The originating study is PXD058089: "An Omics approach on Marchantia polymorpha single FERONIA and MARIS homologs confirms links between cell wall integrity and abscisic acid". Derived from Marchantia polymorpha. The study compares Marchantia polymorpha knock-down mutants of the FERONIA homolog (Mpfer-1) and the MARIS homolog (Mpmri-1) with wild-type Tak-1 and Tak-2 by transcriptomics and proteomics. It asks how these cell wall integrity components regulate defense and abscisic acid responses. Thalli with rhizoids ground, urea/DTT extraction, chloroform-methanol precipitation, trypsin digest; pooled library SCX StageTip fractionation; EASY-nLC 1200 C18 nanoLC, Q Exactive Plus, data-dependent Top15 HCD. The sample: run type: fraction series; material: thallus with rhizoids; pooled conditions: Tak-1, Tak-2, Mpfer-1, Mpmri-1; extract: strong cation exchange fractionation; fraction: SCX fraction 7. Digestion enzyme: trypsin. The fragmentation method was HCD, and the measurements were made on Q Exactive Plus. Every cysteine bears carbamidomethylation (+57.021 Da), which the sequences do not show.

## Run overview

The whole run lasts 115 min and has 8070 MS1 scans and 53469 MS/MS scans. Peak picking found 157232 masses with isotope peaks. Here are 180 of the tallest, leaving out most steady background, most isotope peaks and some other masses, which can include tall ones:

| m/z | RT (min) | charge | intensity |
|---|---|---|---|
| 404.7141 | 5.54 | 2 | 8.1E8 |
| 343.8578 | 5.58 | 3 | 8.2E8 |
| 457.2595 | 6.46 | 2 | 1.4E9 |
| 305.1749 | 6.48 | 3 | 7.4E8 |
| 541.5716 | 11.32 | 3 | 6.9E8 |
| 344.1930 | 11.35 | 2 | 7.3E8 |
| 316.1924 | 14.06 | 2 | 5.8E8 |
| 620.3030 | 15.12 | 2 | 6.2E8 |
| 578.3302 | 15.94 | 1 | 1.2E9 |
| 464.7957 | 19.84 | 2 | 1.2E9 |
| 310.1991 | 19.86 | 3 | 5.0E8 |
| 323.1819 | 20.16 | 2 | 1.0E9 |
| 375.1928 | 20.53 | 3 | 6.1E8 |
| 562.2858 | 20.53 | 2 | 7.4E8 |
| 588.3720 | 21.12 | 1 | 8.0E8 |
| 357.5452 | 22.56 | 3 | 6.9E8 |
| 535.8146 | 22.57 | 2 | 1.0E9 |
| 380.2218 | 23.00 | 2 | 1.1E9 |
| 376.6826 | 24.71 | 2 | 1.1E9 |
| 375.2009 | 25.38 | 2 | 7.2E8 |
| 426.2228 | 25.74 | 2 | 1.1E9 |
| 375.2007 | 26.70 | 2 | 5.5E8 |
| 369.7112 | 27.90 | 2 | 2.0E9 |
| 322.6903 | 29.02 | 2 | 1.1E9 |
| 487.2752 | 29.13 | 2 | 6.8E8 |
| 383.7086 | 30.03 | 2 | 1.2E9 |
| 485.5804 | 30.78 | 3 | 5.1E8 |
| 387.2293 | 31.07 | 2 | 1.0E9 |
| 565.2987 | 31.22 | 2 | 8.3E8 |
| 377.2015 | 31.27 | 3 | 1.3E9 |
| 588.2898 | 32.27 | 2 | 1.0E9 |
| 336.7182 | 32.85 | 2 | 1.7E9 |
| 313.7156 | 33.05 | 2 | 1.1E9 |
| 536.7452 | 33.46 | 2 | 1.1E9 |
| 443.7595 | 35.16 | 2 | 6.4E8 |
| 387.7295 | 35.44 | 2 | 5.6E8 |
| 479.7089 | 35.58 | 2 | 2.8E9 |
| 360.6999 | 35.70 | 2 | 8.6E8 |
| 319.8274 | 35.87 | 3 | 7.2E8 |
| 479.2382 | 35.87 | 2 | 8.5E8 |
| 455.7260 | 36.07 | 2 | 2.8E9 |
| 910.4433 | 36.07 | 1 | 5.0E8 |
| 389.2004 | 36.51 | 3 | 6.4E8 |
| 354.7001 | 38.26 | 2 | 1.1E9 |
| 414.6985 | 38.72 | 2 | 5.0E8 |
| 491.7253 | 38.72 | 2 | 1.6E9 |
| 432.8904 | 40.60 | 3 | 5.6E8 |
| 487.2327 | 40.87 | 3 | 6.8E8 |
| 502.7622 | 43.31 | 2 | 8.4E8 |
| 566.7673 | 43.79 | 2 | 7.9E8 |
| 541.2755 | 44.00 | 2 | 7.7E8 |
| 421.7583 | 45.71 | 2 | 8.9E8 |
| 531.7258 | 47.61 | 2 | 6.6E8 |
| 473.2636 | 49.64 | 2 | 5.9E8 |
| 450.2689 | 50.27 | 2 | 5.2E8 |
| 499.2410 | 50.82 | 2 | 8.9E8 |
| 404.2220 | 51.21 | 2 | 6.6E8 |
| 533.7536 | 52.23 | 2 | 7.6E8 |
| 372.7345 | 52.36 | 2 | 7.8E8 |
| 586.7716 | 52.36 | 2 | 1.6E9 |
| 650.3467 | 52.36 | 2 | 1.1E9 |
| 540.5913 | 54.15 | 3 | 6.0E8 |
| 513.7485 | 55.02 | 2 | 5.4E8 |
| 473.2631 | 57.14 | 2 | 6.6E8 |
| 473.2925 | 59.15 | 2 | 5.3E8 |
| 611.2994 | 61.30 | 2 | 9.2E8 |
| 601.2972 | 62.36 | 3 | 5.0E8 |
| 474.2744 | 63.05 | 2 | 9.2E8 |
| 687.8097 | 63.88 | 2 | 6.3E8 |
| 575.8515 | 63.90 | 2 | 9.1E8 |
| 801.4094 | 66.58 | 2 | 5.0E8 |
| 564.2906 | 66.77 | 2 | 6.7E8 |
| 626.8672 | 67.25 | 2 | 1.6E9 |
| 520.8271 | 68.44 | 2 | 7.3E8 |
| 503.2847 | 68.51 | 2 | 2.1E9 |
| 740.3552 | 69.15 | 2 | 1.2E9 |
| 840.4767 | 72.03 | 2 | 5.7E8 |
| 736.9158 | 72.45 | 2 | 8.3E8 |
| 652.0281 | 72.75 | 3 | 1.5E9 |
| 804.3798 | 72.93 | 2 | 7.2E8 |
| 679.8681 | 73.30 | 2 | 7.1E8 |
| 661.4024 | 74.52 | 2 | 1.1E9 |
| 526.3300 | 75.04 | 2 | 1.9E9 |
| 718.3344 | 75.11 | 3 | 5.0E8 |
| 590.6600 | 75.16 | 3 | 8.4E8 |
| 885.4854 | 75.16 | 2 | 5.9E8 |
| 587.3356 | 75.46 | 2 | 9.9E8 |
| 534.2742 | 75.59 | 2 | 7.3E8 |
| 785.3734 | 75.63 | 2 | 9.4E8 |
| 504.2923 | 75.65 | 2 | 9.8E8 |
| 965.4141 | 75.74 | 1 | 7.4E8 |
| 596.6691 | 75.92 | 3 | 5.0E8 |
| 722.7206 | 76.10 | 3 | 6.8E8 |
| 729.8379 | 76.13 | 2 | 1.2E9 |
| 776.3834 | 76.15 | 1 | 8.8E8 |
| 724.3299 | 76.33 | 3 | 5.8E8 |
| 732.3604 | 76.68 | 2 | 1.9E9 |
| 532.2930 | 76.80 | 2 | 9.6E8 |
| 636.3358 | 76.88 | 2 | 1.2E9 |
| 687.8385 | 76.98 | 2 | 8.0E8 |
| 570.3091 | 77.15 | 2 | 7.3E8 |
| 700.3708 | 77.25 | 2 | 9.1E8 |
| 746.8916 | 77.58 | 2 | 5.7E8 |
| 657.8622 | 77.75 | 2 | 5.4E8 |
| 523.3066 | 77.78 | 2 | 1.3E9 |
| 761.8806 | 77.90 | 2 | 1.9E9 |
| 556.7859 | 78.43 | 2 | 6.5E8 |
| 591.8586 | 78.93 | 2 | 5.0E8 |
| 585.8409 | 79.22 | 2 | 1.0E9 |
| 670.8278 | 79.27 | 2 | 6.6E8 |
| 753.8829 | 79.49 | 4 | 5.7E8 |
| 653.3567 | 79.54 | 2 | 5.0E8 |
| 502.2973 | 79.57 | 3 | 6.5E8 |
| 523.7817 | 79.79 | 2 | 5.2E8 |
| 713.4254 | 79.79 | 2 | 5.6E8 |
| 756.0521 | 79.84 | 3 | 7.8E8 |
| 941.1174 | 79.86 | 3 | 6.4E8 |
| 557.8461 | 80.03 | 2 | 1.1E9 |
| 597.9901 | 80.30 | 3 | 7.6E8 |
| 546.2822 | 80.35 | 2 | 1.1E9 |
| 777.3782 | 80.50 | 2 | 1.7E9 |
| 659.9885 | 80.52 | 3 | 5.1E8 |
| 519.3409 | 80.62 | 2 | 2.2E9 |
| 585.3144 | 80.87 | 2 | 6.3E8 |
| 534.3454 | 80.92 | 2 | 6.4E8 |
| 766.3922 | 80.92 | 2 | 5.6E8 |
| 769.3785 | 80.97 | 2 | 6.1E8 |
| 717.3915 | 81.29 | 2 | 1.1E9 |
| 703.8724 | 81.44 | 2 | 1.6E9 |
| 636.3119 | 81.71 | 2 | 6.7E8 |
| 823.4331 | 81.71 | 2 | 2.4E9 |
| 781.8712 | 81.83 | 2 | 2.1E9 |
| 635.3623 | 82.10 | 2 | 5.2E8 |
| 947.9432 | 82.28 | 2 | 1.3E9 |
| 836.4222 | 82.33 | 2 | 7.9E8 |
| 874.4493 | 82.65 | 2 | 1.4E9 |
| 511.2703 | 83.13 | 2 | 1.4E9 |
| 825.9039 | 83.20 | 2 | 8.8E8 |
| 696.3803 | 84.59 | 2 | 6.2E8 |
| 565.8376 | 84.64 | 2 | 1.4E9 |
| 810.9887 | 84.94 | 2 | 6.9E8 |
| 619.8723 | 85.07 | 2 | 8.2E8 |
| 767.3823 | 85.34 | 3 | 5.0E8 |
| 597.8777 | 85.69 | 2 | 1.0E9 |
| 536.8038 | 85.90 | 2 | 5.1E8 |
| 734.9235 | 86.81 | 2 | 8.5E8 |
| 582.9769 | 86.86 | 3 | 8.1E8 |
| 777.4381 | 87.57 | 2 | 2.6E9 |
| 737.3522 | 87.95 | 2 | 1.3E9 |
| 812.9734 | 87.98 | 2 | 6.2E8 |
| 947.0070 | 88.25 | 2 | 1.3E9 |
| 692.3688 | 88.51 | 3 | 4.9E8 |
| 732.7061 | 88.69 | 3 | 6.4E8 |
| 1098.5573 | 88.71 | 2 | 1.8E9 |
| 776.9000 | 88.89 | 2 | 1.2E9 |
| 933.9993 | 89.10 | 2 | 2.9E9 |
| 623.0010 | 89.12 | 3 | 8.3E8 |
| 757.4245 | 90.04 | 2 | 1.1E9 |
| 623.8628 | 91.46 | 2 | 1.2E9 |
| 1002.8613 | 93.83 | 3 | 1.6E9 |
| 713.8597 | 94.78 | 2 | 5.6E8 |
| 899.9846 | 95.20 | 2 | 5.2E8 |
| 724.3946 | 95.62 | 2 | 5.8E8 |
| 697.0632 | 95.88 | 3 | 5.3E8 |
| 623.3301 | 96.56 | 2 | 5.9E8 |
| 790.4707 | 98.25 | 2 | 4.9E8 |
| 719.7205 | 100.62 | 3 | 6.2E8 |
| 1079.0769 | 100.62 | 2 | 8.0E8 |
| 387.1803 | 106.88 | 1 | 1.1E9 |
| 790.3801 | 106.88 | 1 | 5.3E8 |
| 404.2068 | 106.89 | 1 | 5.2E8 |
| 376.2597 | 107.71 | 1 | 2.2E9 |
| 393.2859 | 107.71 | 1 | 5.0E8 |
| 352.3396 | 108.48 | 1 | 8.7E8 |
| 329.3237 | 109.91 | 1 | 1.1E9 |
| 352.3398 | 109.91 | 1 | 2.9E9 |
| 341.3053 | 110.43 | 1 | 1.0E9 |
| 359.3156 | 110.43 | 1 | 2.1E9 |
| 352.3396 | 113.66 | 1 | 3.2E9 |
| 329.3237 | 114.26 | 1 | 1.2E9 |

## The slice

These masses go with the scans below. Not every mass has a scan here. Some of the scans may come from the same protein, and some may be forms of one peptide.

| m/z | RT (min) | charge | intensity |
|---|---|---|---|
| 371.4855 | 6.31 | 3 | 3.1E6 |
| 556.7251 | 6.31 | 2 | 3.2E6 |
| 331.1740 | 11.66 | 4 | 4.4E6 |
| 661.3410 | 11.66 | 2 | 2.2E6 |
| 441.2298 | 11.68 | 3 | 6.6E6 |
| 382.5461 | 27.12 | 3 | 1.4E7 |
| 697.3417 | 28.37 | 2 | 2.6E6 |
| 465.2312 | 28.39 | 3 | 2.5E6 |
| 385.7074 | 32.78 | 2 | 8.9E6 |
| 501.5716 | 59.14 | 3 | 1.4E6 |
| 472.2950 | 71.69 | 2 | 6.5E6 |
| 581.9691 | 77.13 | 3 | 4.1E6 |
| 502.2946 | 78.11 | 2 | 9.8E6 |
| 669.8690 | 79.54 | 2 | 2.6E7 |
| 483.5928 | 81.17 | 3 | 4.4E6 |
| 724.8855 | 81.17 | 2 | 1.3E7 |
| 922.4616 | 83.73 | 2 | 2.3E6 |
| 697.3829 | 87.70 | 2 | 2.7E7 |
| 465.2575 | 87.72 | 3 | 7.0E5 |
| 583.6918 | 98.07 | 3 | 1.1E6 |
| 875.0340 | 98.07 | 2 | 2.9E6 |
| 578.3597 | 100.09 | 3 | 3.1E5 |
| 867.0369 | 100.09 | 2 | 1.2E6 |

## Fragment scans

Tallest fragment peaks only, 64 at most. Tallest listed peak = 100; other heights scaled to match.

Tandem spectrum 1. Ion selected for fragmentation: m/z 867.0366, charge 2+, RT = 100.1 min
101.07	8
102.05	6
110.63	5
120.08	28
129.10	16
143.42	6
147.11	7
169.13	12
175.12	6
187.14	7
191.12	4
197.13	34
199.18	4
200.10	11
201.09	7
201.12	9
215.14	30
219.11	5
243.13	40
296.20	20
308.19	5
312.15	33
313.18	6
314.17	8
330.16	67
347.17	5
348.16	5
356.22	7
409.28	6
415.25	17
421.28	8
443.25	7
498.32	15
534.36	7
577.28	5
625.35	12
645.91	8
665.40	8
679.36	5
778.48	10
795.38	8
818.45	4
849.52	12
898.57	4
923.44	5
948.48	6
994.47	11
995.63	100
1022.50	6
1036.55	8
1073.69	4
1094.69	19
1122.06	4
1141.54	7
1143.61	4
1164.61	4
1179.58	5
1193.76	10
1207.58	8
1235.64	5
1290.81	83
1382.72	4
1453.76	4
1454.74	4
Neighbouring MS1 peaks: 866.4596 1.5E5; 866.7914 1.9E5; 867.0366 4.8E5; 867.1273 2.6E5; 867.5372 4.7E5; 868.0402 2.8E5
Proposed sequence: ITDLPVVPPIIIMLAK (prob. 99%)
What each peak is: {"147.11": "y1", "898.57": "y8", "995.63": "y9", "498.32": "y9^2", "1094.69": "y10", "1193.76": "y11", "1290.81": "y12", "645.91": "y12^2", "215.14": "b2", "330.16": "b3", "443.25": "b4", "129.10": "y1-H2O", "201.12": "y2-NH3", "197.13": "b2-H2O", "312.15": "b3-H2O", "187.14": "a2", "415.25": "a4", "296.20": "int PVV", "308.19": "int PPI", "409.28": "int LPVV", "421.28": "int PPII", "534.36": "int PPIII", "665.40": "int PPIIIM"}

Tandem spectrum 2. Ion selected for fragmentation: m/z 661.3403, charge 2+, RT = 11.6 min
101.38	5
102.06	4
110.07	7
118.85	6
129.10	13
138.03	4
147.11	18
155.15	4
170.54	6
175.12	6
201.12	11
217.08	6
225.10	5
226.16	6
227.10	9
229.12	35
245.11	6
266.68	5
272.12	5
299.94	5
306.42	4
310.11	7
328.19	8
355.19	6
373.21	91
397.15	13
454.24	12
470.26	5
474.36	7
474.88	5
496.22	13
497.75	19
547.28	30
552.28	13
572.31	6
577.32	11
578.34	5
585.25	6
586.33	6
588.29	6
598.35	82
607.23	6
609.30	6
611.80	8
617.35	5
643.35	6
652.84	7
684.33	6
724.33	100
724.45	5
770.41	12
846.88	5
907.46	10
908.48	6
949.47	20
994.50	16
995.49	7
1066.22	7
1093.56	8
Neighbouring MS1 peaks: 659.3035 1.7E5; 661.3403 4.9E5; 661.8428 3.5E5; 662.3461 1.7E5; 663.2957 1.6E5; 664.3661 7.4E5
Proposed sequence: VEVSHGDPKPEK (prob. 99%)
What each peak is: {"147.11": "y1", "373.21": "y3", "598.35": "y5", "770.41": "y7", "907.46": "y8", "454.24": "y8^2", "994.50": "y9", "497.75": "y9^2", "1093.56": "y10", "547.28": "y10^2", "611.80": "y11^2", "229.12": "b2", "328.19": "b3", "552.28": "b5", "609.30": "b6", "724.33": "b7", "949.47": "b9", "588.29": "b11^2", "129.10": "y1-H2O", "355.19": "y3-H2O", "201.12": "a2", "652.84": "p-NH3^2", "225.10": "int SH", "226.16": "int PK", "227.10": "int PE", "310.11": "int HGD", "397.15": "int SHGD", "102.06": "imm. E", "110.07": "imm. H"}

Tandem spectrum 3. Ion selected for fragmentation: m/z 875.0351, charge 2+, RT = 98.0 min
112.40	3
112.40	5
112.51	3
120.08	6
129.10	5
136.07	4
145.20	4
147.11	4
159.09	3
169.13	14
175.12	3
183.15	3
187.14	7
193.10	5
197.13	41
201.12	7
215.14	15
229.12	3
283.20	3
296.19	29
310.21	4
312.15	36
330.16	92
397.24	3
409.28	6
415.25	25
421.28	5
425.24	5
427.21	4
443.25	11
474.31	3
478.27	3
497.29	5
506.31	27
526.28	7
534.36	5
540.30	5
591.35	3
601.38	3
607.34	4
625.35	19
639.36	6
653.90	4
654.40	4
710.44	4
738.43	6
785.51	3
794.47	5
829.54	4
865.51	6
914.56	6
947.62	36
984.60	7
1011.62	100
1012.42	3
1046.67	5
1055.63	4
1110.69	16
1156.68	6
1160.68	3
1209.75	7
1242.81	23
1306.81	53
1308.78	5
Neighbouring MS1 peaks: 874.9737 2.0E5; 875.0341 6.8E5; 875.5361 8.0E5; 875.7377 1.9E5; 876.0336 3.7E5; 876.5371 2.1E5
Against scan 1, this peptide measures about 16.00 Da heavier. The peaks in common include that scan's b2, b3, b4 and y1. Moved by the same mass, divided by the ion's charge: that scan's y8 to 914.56, y9 to 1011.62, y9^2 to 506.31, y10 to 1110.69, y11 to 1209.75.
Proposed sequence: ITDLPVVPPIIIM[+15.9949]LAK (prob. 99%)
What each peak is: {"147.11": "y1", "478.27": "y4", "591.35": "y5", "914.56": "y8", "1011.62": "y9", "506.31": "y9^2", "1110.69": "y10", "1209.75": "y11", "1306.81": "y12", "653.90": "y12^2", "215.14": "b2", "330.16": "b3", "443.25": "b4", "540.30": "b5", "639.36": "b6", "738.43": "b7", "129.10": "y1-H2O", "201.12": "y2-NH3", "947.62": "y9-CH4SO", "474.31": "y9-CH4SO^2", "1242.81": "y12-CH4SO", "197.13": "b2-H2O", "312.15": "b3-H2O", "425.24": "b4-H2O", "187.14": "a2", "415.25": "a4", "710.44": "a7", "229.12": "int DL", "296.19": "int PVV", "310.21": "int LPV", "409.28": "int LPVV", "421.28": "int PPII", "427.21": "int TDLP", "534.36": "int PPIII", "654.40": "y12^2 M+1"}

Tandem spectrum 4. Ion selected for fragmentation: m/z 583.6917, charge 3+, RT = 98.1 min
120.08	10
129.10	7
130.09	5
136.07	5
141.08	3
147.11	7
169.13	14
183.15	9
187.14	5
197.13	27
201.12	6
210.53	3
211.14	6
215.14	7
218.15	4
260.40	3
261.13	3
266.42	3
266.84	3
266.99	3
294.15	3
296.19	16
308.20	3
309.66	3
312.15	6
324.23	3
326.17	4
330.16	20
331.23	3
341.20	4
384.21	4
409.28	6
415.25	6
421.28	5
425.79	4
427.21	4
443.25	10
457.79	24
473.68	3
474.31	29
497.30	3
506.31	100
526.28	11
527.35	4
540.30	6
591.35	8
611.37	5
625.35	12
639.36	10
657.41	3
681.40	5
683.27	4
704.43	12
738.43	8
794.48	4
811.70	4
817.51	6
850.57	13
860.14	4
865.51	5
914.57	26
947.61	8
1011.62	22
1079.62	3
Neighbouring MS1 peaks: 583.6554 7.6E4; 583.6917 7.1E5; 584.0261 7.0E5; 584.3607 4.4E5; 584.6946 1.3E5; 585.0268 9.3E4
The same neutral mass as scan 3, at another charge and at about the same time. Recurring here: scan 3's b5, b6, b7, y1, y5, y8, y9 and y9^2.
Proposed sequence: ITDLPVVPPIIIM[+15.9949]LAK (prob. 99%)
What each peak is: {"147.11": "y1", "218.15": "y2", "331.23": "y3", "591.35": "y5", "704.43": "y6", "817.51": "y7", "914.57": "y8", "457.79": "y8^2", "1011.62": "y9", "506.31": "y9^2", "215.14": "b2", "330.16": "b3", "443.25": "b4", "540.30": "b5", "639.36": "b6", "738.43": "b7", "129.10": "y1-H2O", "130.09": "y1-NH3", "201.12": "y2-NH3", "527.35": "y5-CH4SO", "850.57": "y8-CH4SO", "425.79": "y8-CH4SO^2", "947.61": "y9-CH4SO", "474.31": "y9-CH4SO^2", "197.13": "b2-H2O", "312.15": "b3-H2O", "187.14": "a2", "415.25": "a4", "611.37": "a6", "183.15": "int LP-CO", "211.14": "int LP", "261.13": "int IM[+15.9949]", "296.19": "int PVV", "308.20": "int PPI", "324.23": "int PII", "326.17": "int DLP", "409.28": "int LPVV", "421.28": "int PPII", "427.21": "int TDLP", "681.40": "int PPIIIM[+15.9949]"}

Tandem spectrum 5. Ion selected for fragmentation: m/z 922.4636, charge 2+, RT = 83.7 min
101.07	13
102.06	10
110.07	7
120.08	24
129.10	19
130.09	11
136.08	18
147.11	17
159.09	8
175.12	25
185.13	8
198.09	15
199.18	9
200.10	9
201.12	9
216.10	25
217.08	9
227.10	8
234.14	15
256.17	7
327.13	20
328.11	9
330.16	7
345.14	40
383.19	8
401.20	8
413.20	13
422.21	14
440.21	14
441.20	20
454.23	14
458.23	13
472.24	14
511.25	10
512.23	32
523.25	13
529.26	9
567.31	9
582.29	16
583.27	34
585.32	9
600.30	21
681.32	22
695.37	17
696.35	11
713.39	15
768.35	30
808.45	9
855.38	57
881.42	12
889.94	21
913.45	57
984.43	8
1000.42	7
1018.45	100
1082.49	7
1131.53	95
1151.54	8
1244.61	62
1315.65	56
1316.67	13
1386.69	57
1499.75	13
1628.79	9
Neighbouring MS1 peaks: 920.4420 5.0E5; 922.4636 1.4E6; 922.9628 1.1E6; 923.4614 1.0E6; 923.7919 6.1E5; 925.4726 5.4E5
Proposed sequence: QSEIAALLYSSGTTGMSK (prob. 99%)
What each peak is: {"147.11": "y1", "234.14": "y2", "422.21": "y4", "523.25": "y5", "681.32": "y7", "768.35": "y8", "855.38": "y9", "1018.45": "y10", "1131.53": "y11", "1244.61": "y12", "1315.65": "y13", "1386.69": "y14", "216.10": "b2", "345.14": "b3", "458.23": "b4", "529.26": "b5", "600.30": "b6", "713.39": "b7", "129.10": "y1-H2O", "130.09": "y1-NH3", "198.09": "b2-H2O", "327.13": "b3-H2O", "328.11": "b3-NH3", "440.21": "b4-H2O", "441.20": "b4-NH3", "511.25": "b5-H2O", "512.23": "b5-NH3", "582.29": "b6-H2O", "583.27": "b6-NH3", "695.37": "b7-H2O", "696.35": "b7-NH3", "808.45": "b8-H2O", "101.07": "a1", "913.45": "p-H2O^2", "185.13": "int IA", "217.08": "int SE", "256.17": "int IAA", "330.16": "int SEI", "401.20": "int SEIA", "102.06": "imm. E", "136.08": "imm. Y"}

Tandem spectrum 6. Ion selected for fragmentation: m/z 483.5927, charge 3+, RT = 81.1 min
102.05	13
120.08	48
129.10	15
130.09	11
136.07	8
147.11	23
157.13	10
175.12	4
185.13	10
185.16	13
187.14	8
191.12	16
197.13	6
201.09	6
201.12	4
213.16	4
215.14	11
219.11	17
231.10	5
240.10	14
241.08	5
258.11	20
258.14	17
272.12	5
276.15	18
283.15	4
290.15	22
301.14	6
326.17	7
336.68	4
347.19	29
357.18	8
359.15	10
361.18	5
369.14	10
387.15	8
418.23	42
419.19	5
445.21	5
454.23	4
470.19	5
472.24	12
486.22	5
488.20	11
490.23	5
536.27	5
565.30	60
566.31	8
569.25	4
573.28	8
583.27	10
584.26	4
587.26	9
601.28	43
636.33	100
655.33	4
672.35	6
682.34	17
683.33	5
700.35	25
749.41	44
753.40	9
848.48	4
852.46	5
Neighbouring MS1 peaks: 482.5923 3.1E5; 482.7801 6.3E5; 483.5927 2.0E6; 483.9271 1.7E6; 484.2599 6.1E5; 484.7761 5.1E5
Proposed sequence: LTEQEVIAFAAEK (prob. 99%)
What each peak is: {"147.11": "y1", "276.15": "y2", "347.19": "y3", "418.23": "y4", "565.30": "y5", "283.15": "y5^2", "636.33": "y6", "749.41": "y7", "848.48": "y8", "215.14": "b2", "472.24": "b4", "601.28": "b5", "700.35": "b6", "129.10": "y1-H2O", "130.09": "y1-NH3", "258.14": "y2-H2O", "197.13": "b2-H2O", "326.17": "b3-H2O", "454.23": "b4-H2O", "583.27": "b5-H2O", "584.26": "b5-NH3", "682.34": "b6-H2O", "187.14": "a2", "573.28": "a5", "157.13": "int IA-CO", "185.13": "int IA", "185.16": "int VI-CO", "191.12": "int AF-CO", "201.09": "int AE", "213.16": "int VI", "219.11": "int AF", "231.10": "int TE", "240.10": "int EQ-H2O", "258.11": "int EQ", "272.12": "int AAE", "290.15": "int AFA", "357.18": "int QEV", "359.15": "int TEQ", "361.18": "int AFAA", "369.14": "int EQE-H2O", "387.15": "int EQE", "419.19": "int FAAE", "486.22": "int EQEV", "488.20": "int TEQE", "102.05": "imm. E", "120.08": "imm. F"}

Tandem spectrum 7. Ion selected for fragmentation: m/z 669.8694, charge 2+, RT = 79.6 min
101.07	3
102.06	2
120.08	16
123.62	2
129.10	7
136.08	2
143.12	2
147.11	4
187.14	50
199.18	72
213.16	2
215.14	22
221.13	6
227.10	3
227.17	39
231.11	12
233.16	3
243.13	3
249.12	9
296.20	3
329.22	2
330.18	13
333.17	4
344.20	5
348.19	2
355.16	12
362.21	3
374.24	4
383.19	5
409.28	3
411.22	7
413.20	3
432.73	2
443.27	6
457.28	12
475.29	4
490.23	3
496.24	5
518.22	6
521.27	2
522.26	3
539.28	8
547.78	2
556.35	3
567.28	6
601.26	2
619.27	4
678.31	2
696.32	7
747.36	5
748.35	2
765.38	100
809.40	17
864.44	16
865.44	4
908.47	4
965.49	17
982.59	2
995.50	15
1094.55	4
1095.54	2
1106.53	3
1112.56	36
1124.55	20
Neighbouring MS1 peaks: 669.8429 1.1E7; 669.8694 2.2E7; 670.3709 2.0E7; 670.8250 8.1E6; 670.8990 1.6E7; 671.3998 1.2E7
Proposed sequence: LIFTVPEQYTK (prob. 99%)
What each peak is: {"147.11": "y1", "411.22": "y3", "539.28": "y4", "765.38": "y6", "383.19": "y6^2", "864.44": "y7", "432.73": "y7^2", "965.49": "y8", "1112.56": "y9", "227.17": "b2", "374.24": "b3", "475.29": "b4", "129.10": "y1-H2O", "521.27": "y4-H2O", "522.26": "y4-NH3", "747.36": "y6-H2O", "748.35": "y6-NH3", "1094.55": "y9-H2O", "1095.54": "y9-NH3", "547.78": "y9-H2O^2", "457.28": "b4-H2O", "556.35": "b5-H2O", "199.18": "a2", "221.13": "int FT-CO", "227.10": "int PE", "231.11": "int FT-H2O", "249.12": "int FT", "330.18": "int FTV-H2O", "344.20": "int IFT-H2O", "348.19": "int FTV", "355.16": "int PEQ", "362.21": "int IFT", "518.22": "int PEQY", "619.27": "int PEQYT", "101.07": "imm. Q", "102.06": "imm. E", "120.08": "imm. F", "136.08": "imm. Y"}

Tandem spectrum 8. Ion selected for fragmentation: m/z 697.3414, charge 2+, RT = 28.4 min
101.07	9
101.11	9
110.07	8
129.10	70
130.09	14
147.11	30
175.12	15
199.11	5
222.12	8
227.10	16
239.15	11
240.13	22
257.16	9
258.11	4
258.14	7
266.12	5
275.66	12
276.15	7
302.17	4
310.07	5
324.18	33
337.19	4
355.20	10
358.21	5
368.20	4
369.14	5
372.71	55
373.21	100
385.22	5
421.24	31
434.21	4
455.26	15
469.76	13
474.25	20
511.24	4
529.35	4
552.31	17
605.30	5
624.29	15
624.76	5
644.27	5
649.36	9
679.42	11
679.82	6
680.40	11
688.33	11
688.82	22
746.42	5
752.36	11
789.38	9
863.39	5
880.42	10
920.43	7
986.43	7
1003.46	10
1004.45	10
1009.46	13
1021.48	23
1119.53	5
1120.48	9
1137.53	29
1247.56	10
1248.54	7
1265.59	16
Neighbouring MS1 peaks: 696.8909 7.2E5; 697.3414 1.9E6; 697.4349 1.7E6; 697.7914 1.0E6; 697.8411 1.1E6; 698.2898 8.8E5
Proposed sequence: KQQEQFMTPEK (prob. 99%)
What each peak is: {"147.11": "y1", "276.15": "y2", "373.21": "y3", "474.25": "y4", "605.30": "y5", "752.36": "y6", "880.42": "y7", "1009.46": "y8", "1137.53": "y9", "1265.59": "y10", "257.16": "b2", "385.22": "b3", "789.38": "b6", "920.43": "b7", "1021.48": "b8", "511.24": "b8^2", "1247.56": "b10", "624.29": "b10^2", "129.10": "y1-H2O", "130.09": "y1-NH3", "258.14": "y2-H2O", "355.20": "y3-H2O", "863.39": "y7-NH3", "1119.53": "y9-H2O", "1120.48": "y9-NH3", "1248.54": "y10-NH3", "239.15": "b2-H2O", "240.13": "b2-NH3", "368.20": "b3-NH3", "1003.46": "b8-H2O", "1004.45": "b8-NH3", "101.11": "a1", "688.33": "p-H2O^2", "688.82": "p-NH3^2", "199.11": "int TP", "227.10": "int PE", "258.11": "int QE", "101.07": "imm. Q"}

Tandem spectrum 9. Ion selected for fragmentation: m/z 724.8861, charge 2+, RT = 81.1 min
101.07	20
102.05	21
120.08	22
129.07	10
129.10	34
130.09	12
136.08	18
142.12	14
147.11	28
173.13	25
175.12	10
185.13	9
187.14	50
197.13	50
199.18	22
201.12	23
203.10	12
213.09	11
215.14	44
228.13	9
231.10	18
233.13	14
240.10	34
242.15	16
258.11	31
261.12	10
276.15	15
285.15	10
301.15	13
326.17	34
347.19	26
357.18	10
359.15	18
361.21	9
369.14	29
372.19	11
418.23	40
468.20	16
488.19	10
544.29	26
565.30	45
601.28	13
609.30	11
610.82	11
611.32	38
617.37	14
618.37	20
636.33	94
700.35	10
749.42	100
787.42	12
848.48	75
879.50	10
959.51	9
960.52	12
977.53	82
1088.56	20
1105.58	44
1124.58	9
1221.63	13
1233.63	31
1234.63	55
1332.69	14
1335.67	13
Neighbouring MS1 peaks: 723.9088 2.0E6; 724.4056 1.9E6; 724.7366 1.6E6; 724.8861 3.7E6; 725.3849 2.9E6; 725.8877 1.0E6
Same neutral mass as scan 6, in a different charge state and at about the same time. The peaks in common include that scan's y1, y2, y3, y4, y5, y6, y7 and y8.
Proposed sequence: LTEQEVIAFAAEK (prob. 99%)
What each peak is: {"147.11": "y1", "276.15": "y2", "347.19": "y3", "418.23": "y4", "565.30": "y5", "636.33": "y6", "749.42": "y7", "848.48": "y8", "977.53": "y9", "1105.58": "y10", "1234.63": "y11", "1335.67": "y12", "215.14": "b2", "601.28": "b5", "700.35": "b6", "129.10": "y1-H2O", "130.09": "y1-NH3", "959.51": "y9-H2O", "1088.56": "y10-NH3", "544.29": "y10-H2O^2", "609.30": "y11-NH3^2", "197.13": "b2-H2O", "326.17": "b3-H2O", "187.14": "a2", "185.13": "int IA", "203.10": "int TE-CO", "213.09": "int TE-H2O", "231.10": "int TE", "240.10": "int EQ-H2O", "258.11": "int EQ", "357.18": "int QEV", "359.15": "int TEQ", "488.19": "int TEQE", "101.07": "imm. Q", "102.05": "imm. E", "120.08": "imm. F"}

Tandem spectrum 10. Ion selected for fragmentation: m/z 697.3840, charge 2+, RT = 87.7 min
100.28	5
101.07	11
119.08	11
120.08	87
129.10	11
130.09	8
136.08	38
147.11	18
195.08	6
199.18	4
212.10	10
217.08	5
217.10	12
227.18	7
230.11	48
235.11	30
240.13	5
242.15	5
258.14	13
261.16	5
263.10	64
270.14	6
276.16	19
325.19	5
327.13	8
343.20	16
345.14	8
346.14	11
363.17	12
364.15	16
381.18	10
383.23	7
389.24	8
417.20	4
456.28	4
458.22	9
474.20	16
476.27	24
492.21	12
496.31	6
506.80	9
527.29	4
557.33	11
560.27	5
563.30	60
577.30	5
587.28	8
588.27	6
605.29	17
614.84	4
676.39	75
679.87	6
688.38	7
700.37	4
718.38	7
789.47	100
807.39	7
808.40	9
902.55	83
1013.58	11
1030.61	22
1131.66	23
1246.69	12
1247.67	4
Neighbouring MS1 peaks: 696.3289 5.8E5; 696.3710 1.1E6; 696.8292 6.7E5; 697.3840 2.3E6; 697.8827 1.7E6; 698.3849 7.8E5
Proposed sequence: FDTQLLLSSIEK (prob. 99%)
What each peak is: {"147.11": "y1", "276.16": "y2", "476.27": "y4", "563.30": "y5", "676.39": "y6", "789.47": "y7", "902.55": "y8", "1030.61": "y9", "1131.66": "y10", "1246.69": "y11", "263.10": "b2", "364.15": "b3", "492.21": "b4", "605.29": "b5", "718.38": "b6", "129.10": "y1-H2O", "130.09": "y1-NH3", "258.14": "y2-H2O", "1013.58": "y9-NH3", "506.80": "y9-H2O^2", "557.33": "y10-H2O^2", "614.84": "y11-H2O^2", "346.14": "b3-H2O", "474.20": "b4-H2O", "587.28": "b5-H2O", "588.27": "b5-NH3", "700.37": "b6-H2O", "235.11": "a2", "577.30": "a5", "688.38": "p-H2O^2", "199.18": "int LL-CO", "212.10": "int TQ-H2O", "217.08": "int DT", "227.18": "int LL", "230.11": "int TQ", "242.15": "int QL", "325.19": "int TQL-H2O", "327.13": "int DTQ-H2O", "343.20": "int TQL", "345.14": "int DTQ", "417.20": "int SSIE", "456.28": "int TQLL", "458.22": "int DTQL", "101.07": "imm. Q", "120.08": "imm. F"}

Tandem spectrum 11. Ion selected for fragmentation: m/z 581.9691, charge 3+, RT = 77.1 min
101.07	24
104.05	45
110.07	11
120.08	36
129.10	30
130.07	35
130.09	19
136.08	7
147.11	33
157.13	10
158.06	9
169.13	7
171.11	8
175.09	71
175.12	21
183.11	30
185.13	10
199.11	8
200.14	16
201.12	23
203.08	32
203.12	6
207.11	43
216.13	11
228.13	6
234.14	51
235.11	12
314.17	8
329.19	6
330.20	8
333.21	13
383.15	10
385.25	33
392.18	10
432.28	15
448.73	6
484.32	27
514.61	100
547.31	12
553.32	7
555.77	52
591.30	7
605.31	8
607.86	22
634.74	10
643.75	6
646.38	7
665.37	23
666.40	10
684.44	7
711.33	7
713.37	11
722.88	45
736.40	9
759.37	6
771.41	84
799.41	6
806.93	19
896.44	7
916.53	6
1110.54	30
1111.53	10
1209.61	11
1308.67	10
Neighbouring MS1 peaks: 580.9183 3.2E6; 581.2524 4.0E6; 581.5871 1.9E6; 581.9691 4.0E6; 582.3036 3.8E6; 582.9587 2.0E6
Proposed sequence: MAPDDDRLALVDVVSK (prob. 99%)
What each peak is: {"147.11": "y1", "234.14": "y2", "333.21": "y3", "432.28": "y4", "547.31": "y5", "646.38": "y6", "607.86": "y11^2", "665.37": "y12^2", "722.88": "y13^2", "771.41": "y14^2", "514.61": "y14^3", "806.93": "y15^2", "203.08": "b2", "129.10": "y1-H2O", "130.09": "y1-NH3", "216.13": "y2-H2O", "175.09": "a2", "314.17": "int VDV", "104.05": "imm. M"}

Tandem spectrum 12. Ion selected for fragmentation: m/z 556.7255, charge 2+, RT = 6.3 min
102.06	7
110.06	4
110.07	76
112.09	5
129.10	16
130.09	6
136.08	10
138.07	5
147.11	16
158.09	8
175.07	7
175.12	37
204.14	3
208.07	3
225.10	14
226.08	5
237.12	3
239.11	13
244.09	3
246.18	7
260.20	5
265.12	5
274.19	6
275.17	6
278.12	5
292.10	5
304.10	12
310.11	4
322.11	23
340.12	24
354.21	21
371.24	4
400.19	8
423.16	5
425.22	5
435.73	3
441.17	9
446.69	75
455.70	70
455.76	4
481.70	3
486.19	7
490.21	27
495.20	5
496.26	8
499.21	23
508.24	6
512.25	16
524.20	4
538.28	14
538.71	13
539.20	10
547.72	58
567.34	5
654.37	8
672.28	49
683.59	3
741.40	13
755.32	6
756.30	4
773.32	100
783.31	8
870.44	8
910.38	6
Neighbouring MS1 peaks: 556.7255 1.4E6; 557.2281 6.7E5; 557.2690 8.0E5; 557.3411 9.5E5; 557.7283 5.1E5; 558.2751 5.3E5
Proposed sequence: DSHTCSSYR (prob. 99%)
What each peak is: {"175.12": "y1", "425.22": "y3", "512.25": "y4", "672.28": "y5", "773.32": "y6", "910.38": "y7", "455.70": "y7^2", "499.21": "y8^2", "340.12": "b3", "441.17": "b4", "158.09": "y1-NH3", "755.32": "y6-H2O", "756.30": "y6-NH3", "446.69": "y7-H2O^2", "490.21": "y8-H2O^2", "322.11": "b3-H2O", "423.16": "b4-H2O", "175.07": "a2", "547.72": "p-H2O^2", "225.10": "int SH", "239.11": "int HT", "110.07": "imm. H", "112.09": "imm. R-NH3", "136.08": "imm. Y"}

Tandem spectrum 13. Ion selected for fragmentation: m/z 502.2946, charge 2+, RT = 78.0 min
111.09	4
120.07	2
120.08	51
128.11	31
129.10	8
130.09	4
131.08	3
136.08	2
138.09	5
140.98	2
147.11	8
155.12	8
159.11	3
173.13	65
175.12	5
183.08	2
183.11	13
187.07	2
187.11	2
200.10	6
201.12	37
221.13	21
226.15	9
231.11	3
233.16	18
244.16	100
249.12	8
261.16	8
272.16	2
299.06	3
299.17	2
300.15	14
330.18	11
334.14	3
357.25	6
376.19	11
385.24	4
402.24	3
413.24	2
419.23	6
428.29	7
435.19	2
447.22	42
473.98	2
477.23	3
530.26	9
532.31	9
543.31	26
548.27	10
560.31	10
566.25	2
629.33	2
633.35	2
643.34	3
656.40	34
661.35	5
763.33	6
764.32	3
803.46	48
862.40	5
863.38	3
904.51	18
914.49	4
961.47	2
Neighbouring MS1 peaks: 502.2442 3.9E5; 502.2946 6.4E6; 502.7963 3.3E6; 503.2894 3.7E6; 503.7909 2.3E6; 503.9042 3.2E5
Proposed sequence: VTFIDAIPK (prob. 99%)
What each peak is: {"147.11": "y1", "244.16": "y2", "357.25": "y3", "428.29": "y4", "543.31": "y5", "272.16": "y5^2", "656.40": "y6", "803.46": "y7", "402.24": "y7^2", "904.51": "y8", "201.12": "b2", "129.10": "y1-H2O", "130.09": "y1-NH3", "226.15": "y2-H2O", "183.11": "b2-H2O", "330.18": "b3-H2O", "629.33": "b6-H2O", "173.13": "a2", "187.07": "int DA", "221.13": "int TF-CO", "231.11": "int TF-H2O", "233.16": "int FI-CO", "249.12": "int TF", "261.16": "int FI", "300.15": "int IDA", "376.19": "int FID", "413.24": "int IDAI", "447.22": "int FIDA", "120.08": "imm. F"}

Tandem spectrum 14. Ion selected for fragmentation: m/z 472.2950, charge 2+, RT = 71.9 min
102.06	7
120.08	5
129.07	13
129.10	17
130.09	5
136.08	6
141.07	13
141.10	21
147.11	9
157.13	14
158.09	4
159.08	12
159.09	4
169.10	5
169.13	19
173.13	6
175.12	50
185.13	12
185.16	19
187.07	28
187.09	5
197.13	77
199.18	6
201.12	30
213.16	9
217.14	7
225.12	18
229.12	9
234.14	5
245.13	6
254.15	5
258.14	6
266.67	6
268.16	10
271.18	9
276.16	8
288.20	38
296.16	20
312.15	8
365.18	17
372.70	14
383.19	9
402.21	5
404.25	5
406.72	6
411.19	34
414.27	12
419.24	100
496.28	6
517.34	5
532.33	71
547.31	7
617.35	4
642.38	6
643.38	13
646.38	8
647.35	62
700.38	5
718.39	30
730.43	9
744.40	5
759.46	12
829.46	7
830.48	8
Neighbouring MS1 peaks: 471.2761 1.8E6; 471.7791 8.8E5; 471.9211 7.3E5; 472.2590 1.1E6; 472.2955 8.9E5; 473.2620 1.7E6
Against scan 11, the neutral mass is about 800.31 Da lighter. Recurring here: that scan's y1, y2, y5 and y6.
Proposed sequence: LALVDVVSK (prob. 90%)
What each peak is: {"147.11": "y1", "234.14": "y2", "547.31": "y5", "646.38": "y6", "759.46": "y7", "830.48": "y8", "185.13": "b2", "129.10": "y1-H2O", "130.09": "y1-NH3", "414.27": "y4-H2O", "157.13": "a2"}

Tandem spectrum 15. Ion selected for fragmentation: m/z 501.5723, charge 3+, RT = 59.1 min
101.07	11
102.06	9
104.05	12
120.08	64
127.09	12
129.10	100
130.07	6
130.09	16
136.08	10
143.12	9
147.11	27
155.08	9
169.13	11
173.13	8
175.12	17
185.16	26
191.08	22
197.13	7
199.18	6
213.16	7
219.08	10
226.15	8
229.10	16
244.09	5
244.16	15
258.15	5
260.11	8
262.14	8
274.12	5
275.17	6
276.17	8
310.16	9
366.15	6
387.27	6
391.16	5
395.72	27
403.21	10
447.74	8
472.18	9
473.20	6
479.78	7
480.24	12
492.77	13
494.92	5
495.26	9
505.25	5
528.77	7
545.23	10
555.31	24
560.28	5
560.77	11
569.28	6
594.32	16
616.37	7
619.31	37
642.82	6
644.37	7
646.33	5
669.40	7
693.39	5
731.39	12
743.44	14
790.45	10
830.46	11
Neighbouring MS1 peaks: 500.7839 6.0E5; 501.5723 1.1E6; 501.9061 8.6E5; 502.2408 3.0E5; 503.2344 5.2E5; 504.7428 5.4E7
Proposed sequence: M[+15.9949]AFQDFKPM[+15.9949]IDK (prob. 99%)
What each peak is: {"147.11": "y1", "262.14": "y2", "619.31": "y5", "310.16": "y5^2", "447.74": "y7^2", "505.25": "y8^2", "569.28": "y9^2", "642.82": "y10^2", "219.08": "b2", "366.15": "b3", "129.10": "y1-H2O", "130.09": "y1-NH3", "555.31": "y5-CH4SO", "560.28": "y9-H2O^2", "560.77": "y9-NH3^2", "155.08": "b2-CH4SO", "545.23": "b5-CH4SO", "191.08": "a2", "480.24": "p-CH4SO^3", "391.16": "int FQD", "473.20": "int PM[+15.9949]ID", "101.07": "imm. Q", "104.05": "imm. M", "120.08": "imm. F"}

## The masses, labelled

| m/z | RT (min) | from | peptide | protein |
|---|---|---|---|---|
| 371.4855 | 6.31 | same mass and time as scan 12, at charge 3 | DSHTCSSYR | Uncharacterized protein (A0A2R6X7N6) |
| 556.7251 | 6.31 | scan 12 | DSHTCSSYR | Uncharacterized protein (A0A2R6X7N6) |
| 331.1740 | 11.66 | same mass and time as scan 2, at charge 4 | VEVSHGDPKPEK | Uncharacterized protein (A0A2R6X7N6) |
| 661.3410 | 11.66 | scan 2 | VEVSHGDPKPEK | Uncharacterized protein (A0A2R6X7N6) |
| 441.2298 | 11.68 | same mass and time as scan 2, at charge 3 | VEVSHGDPKPEK | Uncharacterized protein (A0A2R6X7N6) |
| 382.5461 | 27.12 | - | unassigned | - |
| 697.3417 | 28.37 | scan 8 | KQQEQFMTPEK | Uncharacterized protein (A0A2R6X7N6) |
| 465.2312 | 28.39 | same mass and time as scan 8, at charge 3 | KQQEQFMTPEK | Uncharacterized protein (A0A2R6X7N6) |
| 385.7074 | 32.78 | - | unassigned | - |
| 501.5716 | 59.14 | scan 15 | M[+15.9949]AFQDFKPM[+15.9949]IDK | Uncharacterized protein (A0A2R6X7N6) |
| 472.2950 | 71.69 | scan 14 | LALVDVVSK | 4-coumarate--CoA ligase (A0A176W9L3) |
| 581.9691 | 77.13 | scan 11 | MAPDDDRLALVDVVSK | 4-coumarate--CoA ligase (A0A176W9L3) |
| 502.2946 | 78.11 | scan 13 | VTFIDAIPK | 4-coumarate--CoA ligase (A0A176W9L3) |
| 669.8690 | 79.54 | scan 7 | LIFTVPEQYTK | 4-coumarate--CoA ligase (A0A176W9L3) |
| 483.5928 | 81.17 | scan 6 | LTEQEVIAFAAEK | 4-coumarate--CoA ligase (A0A176W9L3) |
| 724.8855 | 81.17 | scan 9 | LTEQEVIAFAAEK | 4-coumarate--CoA ligase (A0A176W9L3) |
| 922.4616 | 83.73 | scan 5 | QSEIAALLYSSGTTGMSK | 4-coumarate--CoA ligase (A0A176W9L3) |
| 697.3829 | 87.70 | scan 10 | FDTQLLLSSIEK | 4-coumarate--CoA ligase (A0A176W9L3) |
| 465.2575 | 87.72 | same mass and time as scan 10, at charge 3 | FDTQLLLSSIEK | 4-coumarate--CoA ligase (A0A176W9L3) |
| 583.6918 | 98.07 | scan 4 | ITDLPVVPPIIIM[+15.9949]LAK | 4-coumarate--CoA ligase (A0A176W9L3) |
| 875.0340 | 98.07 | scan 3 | ITDLPVVPPIIIM[+15.9949]LAK | 4-coumarate--CoA ligase (A0A176W9L3) |
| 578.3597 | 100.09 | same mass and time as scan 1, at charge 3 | ITDLPVVPPIIIMLAK | 4-coumarate--CoA ligase (A0A176W9L3) |
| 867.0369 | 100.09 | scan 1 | ITDLPVVPPIIIMLAK | 4-coumarate--CoA ligase (A0A176W9L3) |

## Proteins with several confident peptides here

- Scans 1, 3, 4, 5, 6, 7, 9, 10, 11, 13 and 14: 8 peptides of 4-coumarate--CoA ligase (AXG93_1513s1030, A0A176W9L3). These scans cover residues 50-65, 142-152, 197-214, 275-286, 289-304, 501-513 and 523-531 of its 552 residues.
- Scans 2, 8, 12 and 15: 4 peptides of Uncharacterized protein (MARPO_0031s0090, A0A2R6X7N6). These scans cover residues 194-202, 335-346, 356-366 and 392-403 of its 554 residues.